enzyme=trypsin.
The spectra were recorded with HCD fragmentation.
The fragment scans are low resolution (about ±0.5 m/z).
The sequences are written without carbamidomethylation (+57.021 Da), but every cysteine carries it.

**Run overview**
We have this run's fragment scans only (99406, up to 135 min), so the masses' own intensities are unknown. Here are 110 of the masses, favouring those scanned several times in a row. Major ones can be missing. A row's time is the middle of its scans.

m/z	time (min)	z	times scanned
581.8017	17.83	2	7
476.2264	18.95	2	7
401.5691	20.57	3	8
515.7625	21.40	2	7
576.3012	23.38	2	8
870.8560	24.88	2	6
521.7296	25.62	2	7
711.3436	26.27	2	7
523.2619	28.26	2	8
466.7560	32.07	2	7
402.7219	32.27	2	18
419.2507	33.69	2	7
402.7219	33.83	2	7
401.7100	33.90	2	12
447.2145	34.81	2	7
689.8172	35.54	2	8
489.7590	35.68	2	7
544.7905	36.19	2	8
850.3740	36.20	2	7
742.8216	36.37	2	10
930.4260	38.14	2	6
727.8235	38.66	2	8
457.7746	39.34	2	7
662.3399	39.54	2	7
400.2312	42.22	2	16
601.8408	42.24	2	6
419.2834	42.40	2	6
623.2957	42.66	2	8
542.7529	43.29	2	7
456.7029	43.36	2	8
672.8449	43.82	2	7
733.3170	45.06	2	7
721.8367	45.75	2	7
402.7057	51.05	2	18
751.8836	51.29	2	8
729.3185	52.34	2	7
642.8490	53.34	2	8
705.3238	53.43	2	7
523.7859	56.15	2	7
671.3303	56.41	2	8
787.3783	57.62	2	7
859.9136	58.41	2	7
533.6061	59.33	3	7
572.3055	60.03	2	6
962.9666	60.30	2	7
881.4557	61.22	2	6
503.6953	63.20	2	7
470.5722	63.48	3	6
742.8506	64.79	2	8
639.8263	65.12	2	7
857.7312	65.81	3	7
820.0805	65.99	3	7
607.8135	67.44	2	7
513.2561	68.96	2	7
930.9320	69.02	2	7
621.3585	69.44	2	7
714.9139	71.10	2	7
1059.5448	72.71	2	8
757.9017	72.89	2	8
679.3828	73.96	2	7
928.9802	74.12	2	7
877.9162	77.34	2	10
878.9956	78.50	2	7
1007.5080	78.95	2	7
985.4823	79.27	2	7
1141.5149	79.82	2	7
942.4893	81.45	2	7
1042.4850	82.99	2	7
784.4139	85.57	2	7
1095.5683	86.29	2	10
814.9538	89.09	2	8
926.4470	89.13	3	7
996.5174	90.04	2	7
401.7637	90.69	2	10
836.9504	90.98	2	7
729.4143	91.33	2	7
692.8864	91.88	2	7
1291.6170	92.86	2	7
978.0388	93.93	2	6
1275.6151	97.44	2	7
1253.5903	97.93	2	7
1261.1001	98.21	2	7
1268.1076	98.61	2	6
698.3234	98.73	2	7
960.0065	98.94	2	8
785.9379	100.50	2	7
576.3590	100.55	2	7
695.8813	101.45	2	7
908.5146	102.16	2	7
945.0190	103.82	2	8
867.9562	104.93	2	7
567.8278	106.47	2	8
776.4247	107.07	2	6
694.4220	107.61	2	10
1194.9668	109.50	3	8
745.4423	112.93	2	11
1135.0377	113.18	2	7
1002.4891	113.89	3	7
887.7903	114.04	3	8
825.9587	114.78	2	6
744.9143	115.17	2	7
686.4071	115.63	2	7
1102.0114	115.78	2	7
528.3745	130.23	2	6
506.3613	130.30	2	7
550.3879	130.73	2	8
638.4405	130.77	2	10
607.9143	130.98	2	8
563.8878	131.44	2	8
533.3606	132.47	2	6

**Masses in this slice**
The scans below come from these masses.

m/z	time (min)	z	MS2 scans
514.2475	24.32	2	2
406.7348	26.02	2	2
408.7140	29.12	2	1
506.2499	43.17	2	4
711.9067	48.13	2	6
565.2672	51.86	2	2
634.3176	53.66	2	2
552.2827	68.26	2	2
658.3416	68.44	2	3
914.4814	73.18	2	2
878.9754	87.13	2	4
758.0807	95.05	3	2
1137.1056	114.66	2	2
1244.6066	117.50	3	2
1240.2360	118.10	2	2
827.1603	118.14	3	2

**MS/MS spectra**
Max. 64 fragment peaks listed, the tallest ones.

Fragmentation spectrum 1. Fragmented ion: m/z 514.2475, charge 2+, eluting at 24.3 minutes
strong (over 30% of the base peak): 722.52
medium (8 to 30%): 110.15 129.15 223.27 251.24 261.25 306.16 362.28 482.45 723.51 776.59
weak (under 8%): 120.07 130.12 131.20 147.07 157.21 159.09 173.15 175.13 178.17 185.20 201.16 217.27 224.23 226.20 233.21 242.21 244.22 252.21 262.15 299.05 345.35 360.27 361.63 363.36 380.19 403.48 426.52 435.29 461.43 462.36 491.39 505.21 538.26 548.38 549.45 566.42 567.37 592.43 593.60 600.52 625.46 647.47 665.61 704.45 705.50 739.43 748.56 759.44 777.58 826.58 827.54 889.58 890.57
Top candidate: TGM(ox)PYVTSR, 0.99
Fragment assignments:
- y1, 175.13
- y4, 462.36
- y5, 625.46
- y6, 722.52
- b2, 159.09
- b3, 306.16
- b5, 566.42
- y1-H2O, 157.21
- y2-H2O, 244.22
- y3-H2O, 345.35
- y6-H2O, 704.45
- b5-H2O, 548.38
- b6-H2O, 647.47
- b7-H2O, 748.56
- b5-H2O+i, 549.45
- y6+i, 723.51

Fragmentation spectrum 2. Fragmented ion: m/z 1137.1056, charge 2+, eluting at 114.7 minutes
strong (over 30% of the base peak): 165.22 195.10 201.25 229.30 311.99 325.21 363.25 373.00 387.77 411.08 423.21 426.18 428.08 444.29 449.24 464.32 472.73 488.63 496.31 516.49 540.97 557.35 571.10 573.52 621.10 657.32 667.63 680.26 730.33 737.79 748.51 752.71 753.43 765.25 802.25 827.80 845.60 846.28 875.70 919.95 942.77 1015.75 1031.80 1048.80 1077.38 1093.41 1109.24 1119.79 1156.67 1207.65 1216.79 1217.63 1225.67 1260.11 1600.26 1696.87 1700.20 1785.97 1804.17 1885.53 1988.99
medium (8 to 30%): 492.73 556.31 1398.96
Top candidate: DIQISGNFTPEEASQLALVLK, 0.90
Fragment assignments:
- y4, 472.73
- y9, 942.77
- y13, 1398.96
- y17, 1804.17
- b2, 229.30
- b5, 557.35
- b8, 875.70
- a2, 201.25

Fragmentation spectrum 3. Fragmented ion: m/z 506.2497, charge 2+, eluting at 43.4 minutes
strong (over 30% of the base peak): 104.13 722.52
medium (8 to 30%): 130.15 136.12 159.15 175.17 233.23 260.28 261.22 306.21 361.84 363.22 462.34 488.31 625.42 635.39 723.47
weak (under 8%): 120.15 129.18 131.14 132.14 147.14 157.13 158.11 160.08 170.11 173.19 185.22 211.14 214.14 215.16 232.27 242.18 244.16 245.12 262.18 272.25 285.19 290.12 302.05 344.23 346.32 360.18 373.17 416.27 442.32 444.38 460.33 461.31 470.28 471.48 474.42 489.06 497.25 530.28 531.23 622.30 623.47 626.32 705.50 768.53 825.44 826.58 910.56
Against scan 1, this peptide measures about 16.00 Da lighter. Recurring here: that scan's b2, y1, y4, y5 and y6. Shifted by that mass: that scan's b3 to 290.12.
Top candidate: TGMPYVTSR, 0.99
Fragment assignments:
- y1, 175.17
- y3, 363.22
- y4, 462.34
- y5, 625.42
- y6, 722.52
- y6²⁺, 361.84
- y8, 910.56
- b2, 159.15
- b3, 290.12
- y1-H2O, 157.13
- y1-NH3, 158.11
- y2-H2O, 244.16
- y3-NH3, 346.32
- y4-H2O, 444.38
- y6-NH3, 705.50
- b3-H2O, 272.25
- imm(M), 104.13
- imm(Y), 136.12
- y5+i, 626.32
- y6+i, 723.47

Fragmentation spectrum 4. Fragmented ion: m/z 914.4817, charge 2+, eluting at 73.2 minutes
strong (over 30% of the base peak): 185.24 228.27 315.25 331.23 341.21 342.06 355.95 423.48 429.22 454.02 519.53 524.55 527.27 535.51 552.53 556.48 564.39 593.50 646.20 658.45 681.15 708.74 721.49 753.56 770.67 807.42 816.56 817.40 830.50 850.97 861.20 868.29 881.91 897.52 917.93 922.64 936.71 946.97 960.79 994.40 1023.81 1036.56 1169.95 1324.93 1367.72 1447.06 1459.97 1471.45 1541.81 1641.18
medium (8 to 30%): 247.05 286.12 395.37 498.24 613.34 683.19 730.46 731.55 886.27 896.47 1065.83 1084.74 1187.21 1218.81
Top candidate: ALAIQENGAGSIGQELTR, 0.90
Fragment assignments:
- y5, 646.20
- y7, 816.56
- y9, 960.79
- y14, 1459.97
- y14²⁺, 730.46
- b2, 185.24
- a3, 228.27

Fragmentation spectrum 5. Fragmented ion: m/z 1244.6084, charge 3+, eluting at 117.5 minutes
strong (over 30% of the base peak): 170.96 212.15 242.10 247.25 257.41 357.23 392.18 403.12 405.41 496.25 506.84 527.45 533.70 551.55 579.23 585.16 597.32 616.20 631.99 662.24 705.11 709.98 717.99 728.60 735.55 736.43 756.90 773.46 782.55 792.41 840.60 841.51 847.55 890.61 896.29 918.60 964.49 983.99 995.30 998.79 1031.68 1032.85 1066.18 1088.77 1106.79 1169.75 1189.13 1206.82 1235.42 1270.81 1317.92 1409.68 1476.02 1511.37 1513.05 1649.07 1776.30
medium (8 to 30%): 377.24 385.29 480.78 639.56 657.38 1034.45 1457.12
Top candidate: GESMETAIAWMNAVQAETELQFTIETLEYLRR with an M+1 precursor, 0.55
Fragment assignments:
- y5, 736.43
- y17³⁺, 705.11
- y24²⁺, 1457.12
- b4, 405.41
- b9, 890.61
- b24-H2O²⁺, 1317.92
- a4, 377.24

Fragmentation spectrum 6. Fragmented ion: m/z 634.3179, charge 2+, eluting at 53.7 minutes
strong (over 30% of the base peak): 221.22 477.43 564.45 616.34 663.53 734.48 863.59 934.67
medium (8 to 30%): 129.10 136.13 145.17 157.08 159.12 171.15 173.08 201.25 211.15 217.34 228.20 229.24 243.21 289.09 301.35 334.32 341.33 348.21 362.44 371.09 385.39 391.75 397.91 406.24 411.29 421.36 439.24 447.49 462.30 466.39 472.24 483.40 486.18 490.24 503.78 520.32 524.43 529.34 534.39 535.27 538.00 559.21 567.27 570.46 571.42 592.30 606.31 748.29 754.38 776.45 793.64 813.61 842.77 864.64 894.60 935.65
Top candidate: YGLAEAVSASGSR, 0.99
Fragment assignments:
- y4, 406.24
- y5, 477.43
- y6, 564.45
- y7, 663.53
- y8, 734.48
- y9, 863.59
- y10, 934.67
- y11²⁺, 524.43
- b2, 221.22
- b3, 334.32
- b5, 534.39
- y3-H2O, 301.35
- y9+i, 864.64
- y10+i, 935.65

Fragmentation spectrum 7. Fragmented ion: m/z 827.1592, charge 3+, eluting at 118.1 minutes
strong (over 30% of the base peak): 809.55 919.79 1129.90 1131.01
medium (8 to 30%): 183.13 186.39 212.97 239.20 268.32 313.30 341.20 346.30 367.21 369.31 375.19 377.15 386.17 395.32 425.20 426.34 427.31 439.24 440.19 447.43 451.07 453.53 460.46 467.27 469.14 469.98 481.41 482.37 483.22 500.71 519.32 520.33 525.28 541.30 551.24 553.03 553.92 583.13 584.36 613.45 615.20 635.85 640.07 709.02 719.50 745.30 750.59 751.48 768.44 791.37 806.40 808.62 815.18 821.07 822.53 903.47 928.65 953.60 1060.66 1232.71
Top candidate: AALGLVGSVPAVESVPLPGLVLAPPR, 0.90
Fragment assignments:
- y3, 369.31
- y4, 440.19
- y8, 822.53
- y9, 919.79
- y11, 1129.90
- y12²⁺, 615.20
- b4, 313.30
- b6, 525.28
- b9, 768.44
- b13²⁺, 583.13
- b9-H2O, 750.59
- b9-H2O+i, 751.48
- y11+i, 1131.01

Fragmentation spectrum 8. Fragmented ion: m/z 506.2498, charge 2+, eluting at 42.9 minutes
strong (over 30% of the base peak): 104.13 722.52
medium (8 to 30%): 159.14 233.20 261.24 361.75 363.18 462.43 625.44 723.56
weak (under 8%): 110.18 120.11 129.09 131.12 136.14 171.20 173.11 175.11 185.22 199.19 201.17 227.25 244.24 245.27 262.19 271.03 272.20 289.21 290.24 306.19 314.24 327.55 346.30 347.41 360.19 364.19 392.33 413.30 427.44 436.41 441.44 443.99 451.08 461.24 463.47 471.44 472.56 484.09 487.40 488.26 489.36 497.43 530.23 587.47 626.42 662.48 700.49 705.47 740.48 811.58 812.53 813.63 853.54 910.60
Same precursor as scan 3. The peaks in common include that scan's b3, y1, y3, y4, y5, y6, y6²⁺ and y8.
Top candidate: TGMPYVTSR, 0.99
Fragment assignments:
- y1, 175.11
- y3, 363.18
- y4, 462.43
- y5, 625.44
- y6, 722.52
- y6²⁺, 361.75
- y7, 853.54
- y8, 910.60
- b2, 159.14
- b3, 290.24
- y2-NH3, 245.27
- y3-NH3, 346.30
- y6-NH3, 705.47
- b3-H2O, 272.20
- a2, 131.12
- imm(M), 104.13
- imm(Y), 136.14
- y3+i, 364.19
- y4+i, 463.47
- y5+i, 626.42
- y6+i, 723.56

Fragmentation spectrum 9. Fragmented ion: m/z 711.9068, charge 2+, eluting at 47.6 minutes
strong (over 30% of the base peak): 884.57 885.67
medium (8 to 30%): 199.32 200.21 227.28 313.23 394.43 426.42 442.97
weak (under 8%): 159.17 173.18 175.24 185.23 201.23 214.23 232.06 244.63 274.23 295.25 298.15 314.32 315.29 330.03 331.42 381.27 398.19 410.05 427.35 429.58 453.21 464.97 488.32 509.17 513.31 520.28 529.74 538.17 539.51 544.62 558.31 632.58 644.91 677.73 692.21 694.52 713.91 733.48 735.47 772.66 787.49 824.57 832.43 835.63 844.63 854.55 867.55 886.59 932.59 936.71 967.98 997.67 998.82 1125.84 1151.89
Top candidate: IIAQIPPAGASTQR, 0.99
Fragment assignments:
- y1, 175.24
- y8²⁺, 394.43
- y9, 884.57
- y9²⁺, 442.97
- y10, 997.67
- y11, 1125.84
- b2, 227.28
- b4, 426.42
- b5, 539.51
- b7, 733.48
- b10, 932.59
- y9-NH3, 867.55
- b9-NH3, 844.63
- a2, 199.32
- b4+i, 427.35
- y9+i, 885.67

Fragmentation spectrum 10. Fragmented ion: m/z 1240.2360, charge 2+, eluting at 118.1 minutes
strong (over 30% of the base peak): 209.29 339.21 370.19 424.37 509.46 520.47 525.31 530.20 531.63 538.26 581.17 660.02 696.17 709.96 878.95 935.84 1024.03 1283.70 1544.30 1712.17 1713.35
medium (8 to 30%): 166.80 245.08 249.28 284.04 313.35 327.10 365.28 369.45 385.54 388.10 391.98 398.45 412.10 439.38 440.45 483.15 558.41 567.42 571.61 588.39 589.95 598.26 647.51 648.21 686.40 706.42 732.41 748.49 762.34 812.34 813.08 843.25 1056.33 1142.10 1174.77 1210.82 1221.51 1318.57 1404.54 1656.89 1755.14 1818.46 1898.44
Same neutral mass as scan 7, at another charge and at about the same time. The peaks in common include scan 7's b4, b6, y3 and y4.
Top candidate: AALGLVGSVPAVESVPLPGLVLAPPR, 0.90
Fragment assignments:
- y3, 369.45
- y4, 440.45
- y15, 1544.30
- y17, 1712.17
- y19, 1898.44
- b4, 313.35
- b6, 525.31
- y7-NH3, 748.49
- y12-H2O, 1210.82
- a5, 398.45
- y17+i, 1713.35

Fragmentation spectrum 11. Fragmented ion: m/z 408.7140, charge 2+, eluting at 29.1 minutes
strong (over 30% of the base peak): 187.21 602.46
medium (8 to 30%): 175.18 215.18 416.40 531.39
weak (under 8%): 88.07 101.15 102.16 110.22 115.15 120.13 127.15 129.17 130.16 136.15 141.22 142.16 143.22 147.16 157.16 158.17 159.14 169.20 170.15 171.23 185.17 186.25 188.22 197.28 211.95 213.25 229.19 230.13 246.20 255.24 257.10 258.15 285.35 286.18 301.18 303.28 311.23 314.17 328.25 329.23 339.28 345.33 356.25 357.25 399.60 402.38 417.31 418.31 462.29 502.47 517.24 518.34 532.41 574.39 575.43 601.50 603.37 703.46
Top candidate: DVADAVAR, 0.99
Fragment assignments:
- y1, 175.18
- y2, 246.20
- y3, 345.33
- y4, 416.40
- y5, 531.39
- y6, 602.46
- b2, 215.18
- b3, 286.18
- y1-H2O, 157.16
- y1-NH3, 158.17
- y2-NH3, 229.19
- y3-NH3, 328.25
- a2, 187.21
- a3, 258.15
- y4+i, 417.31
- y5+i, 532.41
- y6+i, 603.37

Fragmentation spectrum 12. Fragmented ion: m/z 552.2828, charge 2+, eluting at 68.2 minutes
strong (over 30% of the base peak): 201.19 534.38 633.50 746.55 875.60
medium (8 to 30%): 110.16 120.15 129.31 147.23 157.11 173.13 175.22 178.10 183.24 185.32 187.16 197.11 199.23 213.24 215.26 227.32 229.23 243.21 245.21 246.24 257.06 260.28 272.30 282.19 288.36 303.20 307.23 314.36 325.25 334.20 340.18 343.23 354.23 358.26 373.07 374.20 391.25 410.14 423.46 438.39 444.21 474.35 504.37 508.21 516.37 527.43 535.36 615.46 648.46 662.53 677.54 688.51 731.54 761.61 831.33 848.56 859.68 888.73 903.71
Top candidate: DIELEITDR, 0.99
Fragment assignments:
- y1, 175.22
- y3, 391.25
- y4, 504.37
- y5, 633.50
- y6, 746.55
- y7, 875.60
- y7²⁺, 438.39
- b2, 229.23
- b3, 358.26
- b3-H2O, 340.18
- a2, 201.19

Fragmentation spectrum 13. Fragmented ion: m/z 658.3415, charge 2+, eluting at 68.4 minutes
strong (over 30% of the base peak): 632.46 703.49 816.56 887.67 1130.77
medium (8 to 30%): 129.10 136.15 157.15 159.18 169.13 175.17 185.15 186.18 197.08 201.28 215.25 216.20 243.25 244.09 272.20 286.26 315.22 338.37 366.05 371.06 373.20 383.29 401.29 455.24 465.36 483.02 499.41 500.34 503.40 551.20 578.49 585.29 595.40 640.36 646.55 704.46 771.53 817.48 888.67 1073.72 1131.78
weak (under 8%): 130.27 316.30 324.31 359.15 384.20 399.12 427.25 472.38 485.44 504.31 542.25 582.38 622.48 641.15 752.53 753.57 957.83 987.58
Top candidate: GQGWAIAESIQR, 0.99
Fragment assignments:
- y1, 175.17
- y4, 503.40
- y5, 632.46
- y6, 703.49
- y7, 816.56
- y8, 887.67
- y9, 1073.72
- y10, 1130.77
- b2, 186.18
- b3, 243.25
- b5, 500.34
- y1-H2O, 157.15
- y2-NH3, 286.26
- y4-H2O, 485.44
- b2-NH3, 169.13
- b6-H2O, 595.40
- a3, 215.25
- a4, 401.29
- a5, 472.38
- imm(W), 159.18
- y4+i, 504.31
- y6+i, 704.46
- y7+i, 817.48
- y8+i, 888.67
- y10+i, 1131.78

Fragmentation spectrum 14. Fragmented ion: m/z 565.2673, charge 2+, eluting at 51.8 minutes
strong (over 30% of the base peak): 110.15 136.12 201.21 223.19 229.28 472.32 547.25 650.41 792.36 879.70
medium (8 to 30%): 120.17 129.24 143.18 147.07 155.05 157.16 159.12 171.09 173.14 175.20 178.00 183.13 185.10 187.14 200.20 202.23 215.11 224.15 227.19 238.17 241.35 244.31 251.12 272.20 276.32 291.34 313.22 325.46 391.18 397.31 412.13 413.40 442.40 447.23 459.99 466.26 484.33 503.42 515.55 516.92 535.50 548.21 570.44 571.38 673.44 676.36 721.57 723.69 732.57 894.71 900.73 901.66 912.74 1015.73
Top candidate: SYSAADFAAAR, 0.99
Fragment assignments:
- y1, 175.20
- y5, 535.50
- y6, 650.41
- y7, 721.57
- y8, 792.36
- y9, 879.70
- b2, 251.12
- y1-H2O, 157.16
- b4-H2O, 391.18
- a2, 223.19
- imm(F), 120.17
- imm(Y), 136.12

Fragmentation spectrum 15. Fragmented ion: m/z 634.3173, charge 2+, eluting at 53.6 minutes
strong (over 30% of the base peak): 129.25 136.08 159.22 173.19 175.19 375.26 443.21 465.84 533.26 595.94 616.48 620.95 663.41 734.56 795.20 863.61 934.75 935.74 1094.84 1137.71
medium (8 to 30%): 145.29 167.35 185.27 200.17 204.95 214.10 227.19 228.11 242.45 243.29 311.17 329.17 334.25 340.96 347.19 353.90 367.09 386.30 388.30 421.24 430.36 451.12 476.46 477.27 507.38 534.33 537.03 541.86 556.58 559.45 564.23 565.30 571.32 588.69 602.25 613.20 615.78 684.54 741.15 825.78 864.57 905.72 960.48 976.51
The same precursor as scan 6 and at about the same time. Shared peaks include that scan's b3, y6, y7, y8, y9 and y10.
Top candidate: YGLAEAVSASGSR, 0.99
Fragment assignments:
- y1, 175.19
- y6, 564.23
- y7, 663.41
- y8, 734.56
- y9, 863.61
- y10, 934.75
- b3, 334.25
- y4-H2O or b4-NH3, 388.30
- y9+i, 864.57
- y10+i, 935.74

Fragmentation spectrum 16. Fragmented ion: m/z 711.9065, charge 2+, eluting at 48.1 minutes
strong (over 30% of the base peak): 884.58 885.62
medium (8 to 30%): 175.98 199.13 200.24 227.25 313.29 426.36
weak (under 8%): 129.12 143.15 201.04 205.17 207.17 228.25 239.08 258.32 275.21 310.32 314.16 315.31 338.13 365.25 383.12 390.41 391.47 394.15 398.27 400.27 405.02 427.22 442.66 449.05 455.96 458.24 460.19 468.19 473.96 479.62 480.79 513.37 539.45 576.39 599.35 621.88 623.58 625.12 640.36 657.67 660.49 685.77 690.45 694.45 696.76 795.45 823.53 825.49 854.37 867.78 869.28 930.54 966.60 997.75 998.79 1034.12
The same precursor as scan 9. The peaks in common include that scan's b2, b4, b5 and y9.
Top candidate: IIAQIPPAGASTQR, 0.90
Fragment assignments:
- y7, 690.45
- y9, 884.58
- b2, 227.25
- b4, 426.36
- b5, 539.45
- a2, 199.13
- a4, 398.27
- b4+i, 427.22
- y9+i, 885.62

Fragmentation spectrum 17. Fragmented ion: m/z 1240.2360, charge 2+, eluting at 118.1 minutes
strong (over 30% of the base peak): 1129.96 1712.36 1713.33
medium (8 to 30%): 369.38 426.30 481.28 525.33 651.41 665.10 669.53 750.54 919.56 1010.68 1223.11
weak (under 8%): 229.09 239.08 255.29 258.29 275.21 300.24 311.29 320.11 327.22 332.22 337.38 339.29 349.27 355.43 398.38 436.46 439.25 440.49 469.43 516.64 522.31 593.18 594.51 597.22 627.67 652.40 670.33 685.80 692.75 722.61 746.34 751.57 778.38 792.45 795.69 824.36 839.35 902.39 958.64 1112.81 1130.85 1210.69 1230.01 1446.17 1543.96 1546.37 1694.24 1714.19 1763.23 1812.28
Same precursor as scan 10 and at about the same time. Recurring here: scan 10's b6, y3, y4, y15 and y17.
Top candidate: AALGLVGSVPAVESVPLPGLVLAPPR, 0.90
Fragment assignments:
- y3, 369.38
- y4, 440.49
- y9, 919.56
- y11, 1129.96
- y15, 1543.96
- y17, 1712.36
- b5, 426.30
- b6, 525.33
- b8, 669.53
- y2-NH3, 255.29
- b8-H2O, 651.41
- b9-H2O, 750.54
- a5, 398.38
- b9-H2O+i, 751.57
- y11+i, 1130.85
- y17+i, 1713.33

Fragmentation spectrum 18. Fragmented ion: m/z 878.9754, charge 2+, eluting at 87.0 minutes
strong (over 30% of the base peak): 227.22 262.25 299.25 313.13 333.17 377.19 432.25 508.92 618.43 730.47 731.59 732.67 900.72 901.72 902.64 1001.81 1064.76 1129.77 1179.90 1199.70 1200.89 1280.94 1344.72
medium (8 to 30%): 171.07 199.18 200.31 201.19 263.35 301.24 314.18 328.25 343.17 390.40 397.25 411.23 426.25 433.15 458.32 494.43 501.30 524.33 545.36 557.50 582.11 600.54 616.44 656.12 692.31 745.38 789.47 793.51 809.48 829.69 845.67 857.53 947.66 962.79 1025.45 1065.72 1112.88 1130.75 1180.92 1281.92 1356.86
Top candidate: LLNSEAQTAVNAIVGEK, 0.99
Fragment assignments:
- y3, 333.17
- y4, 432.25
- y5, 545.36
- y6, 616.44
- y7, 730.47
- y8, 829.69
- y9, 900.72
- y10, 1001.81
- y10²⁺, 501.30
- y11, 1129.77
- y12, 1200.89
- b2, 227.22
- b5, 557.50
- b8, 857.53
- b4-NH3, 411.23
- a2, 199.18
- a3, 313.13
- a6, 600.54
- y11+i, 1130.75

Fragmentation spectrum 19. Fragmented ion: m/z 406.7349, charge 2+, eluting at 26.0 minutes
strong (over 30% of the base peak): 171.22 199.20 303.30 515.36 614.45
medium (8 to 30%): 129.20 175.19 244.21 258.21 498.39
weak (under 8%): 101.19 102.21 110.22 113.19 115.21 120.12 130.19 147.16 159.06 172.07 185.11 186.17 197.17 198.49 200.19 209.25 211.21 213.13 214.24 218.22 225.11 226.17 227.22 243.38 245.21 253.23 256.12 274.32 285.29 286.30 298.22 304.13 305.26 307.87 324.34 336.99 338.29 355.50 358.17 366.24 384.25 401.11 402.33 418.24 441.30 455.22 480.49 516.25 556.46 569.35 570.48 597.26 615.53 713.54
Top candidate: VVVPDQR, 0.99
Fragment assignments:
- y1, 175.19
- y2, 303.30
- y3, 418.24
- y4, 515.36
- y4²⁺, 258.21
- y5, 614.45
- y6, 713.54
- b2, 199.20
- b3, 298.22
- y2-H2O, 285.29
- y4-NH3, 498.39
- a2, 171.22
- y4+i, 516.25
- y5+i, 615.53

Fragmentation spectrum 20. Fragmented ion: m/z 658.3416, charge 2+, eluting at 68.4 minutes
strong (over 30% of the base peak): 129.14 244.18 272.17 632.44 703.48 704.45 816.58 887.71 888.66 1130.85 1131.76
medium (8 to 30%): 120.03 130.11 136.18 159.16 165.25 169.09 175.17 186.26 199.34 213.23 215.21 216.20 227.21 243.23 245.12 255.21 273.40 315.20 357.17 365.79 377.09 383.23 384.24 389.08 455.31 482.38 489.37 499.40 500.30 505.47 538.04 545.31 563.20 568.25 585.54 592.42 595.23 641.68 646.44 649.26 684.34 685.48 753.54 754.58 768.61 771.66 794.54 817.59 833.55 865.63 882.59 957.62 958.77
The same precursor as scan 13 and at about the same time. Shared peaks include scan 13's b3, b5, y1, y5, y6, y7, y8 and y10.
Top candidate: GQGWAIAESIQR, 0.99
Fragment assignments:
- y1, 175.17
- y5, 632.44
- y6, 703.48
- y7, 816.58
- y8, 887.71
- y10, 1130.85
- b2, 186.26
- b3, 243.23
- b5, 500.30
- b7, 684.34
- y6-H2O, 685.48
- b2-NH3, 169.09
- b5-H2O, 482.38
- b9-H2O, 882.59
- a3, 215.21
- imm(W), 159.16
- y6+i, 704.45
- y7+i, 817.59
- y8+i, 888.66

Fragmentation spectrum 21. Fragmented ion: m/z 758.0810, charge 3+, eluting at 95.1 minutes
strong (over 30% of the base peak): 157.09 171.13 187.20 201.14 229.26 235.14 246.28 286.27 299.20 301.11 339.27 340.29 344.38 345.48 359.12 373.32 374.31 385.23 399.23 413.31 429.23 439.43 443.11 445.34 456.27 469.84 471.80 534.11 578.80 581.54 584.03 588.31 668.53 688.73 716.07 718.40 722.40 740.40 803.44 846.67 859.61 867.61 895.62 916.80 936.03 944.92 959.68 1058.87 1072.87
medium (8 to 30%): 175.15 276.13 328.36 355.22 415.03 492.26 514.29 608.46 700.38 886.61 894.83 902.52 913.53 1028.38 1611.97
Top candidate: GVEVVAINDLTDNHTLAHLLK, 0.90
Fragment assignments:
- y3, 373.32
- y12²⁺, 688.73
- y15²⁺, 859.61
- y16²⁺, 894.83
- y17²⁺, 944.92
- y19²⁺, 1058.87
- b2, 157.09
- b3, 286.27
- b4, 385.23
- b7, 668.53
- b16²⁺, 846.67
- y3-H2O, 355.22
- y19-H2O³⁺, 700.38
- y5 or y10²⁺, 581.54

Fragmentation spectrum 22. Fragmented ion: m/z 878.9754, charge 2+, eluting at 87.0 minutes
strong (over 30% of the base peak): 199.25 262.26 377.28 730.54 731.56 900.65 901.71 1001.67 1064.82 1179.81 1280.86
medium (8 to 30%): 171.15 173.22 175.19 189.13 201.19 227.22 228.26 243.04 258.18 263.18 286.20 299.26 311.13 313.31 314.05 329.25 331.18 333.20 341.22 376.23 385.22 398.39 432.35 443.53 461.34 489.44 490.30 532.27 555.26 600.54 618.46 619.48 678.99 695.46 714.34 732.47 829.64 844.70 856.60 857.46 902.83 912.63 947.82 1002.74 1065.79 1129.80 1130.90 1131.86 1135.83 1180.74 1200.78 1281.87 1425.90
The same precursor as scan 18 and at about the same time. The peaks in common include scan 18's y3, y4, y7, y8, y9, y10, y11 and y12.
Top candidate: LLNSEAQTAVNAIVGEK, 0.99
Fragment assignments:
- y3, 333.20
- y4, 432.35
- y7, 730.54
- y8, 829.64
- y9, 900.65
- y10, 1001.67
- y11, 1129.80
- y12, 1200.78
- b2, 227.22
- b3, 341.22
- b8, 857.46
- a2, 199.25
- a3, 313.31
- a6, 600.54
- y10+i, 1002.74

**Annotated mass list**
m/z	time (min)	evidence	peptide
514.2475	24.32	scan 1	TGM(ox)PYVTSR
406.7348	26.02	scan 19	VVVPDQR
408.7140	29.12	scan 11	DVADAVAR
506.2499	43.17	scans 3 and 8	TGMPYVTSR
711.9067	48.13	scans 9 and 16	IIAQIPPAGASTQR
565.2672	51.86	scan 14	SYSAADFAAAR
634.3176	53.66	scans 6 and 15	YGLAEAVSASGSR
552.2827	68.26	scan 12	DIELEITDR
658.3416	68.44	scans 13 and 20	GQGWAIAESIQR
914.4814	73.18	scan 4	ALAIQENGAGSIGQELTR
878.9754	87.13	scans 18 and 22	LLNSEAQTAVNAIVGEK
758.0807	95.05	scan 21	GVEVVAINDLTDNHTLAHLLK
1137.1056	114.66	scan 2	DIQISGNFTPEEASQLALVLK
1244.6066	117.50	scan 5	GESMETAIAWMNAVQAETELQFTIETLEYLRR with an M+1 precursor (uncertain)
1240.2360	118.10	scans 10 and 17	AALGLVGSVPAVESVPLPGLVLAPPR
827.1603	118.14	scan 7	AALGLVGSVPAVESVPLPGLVLAPPR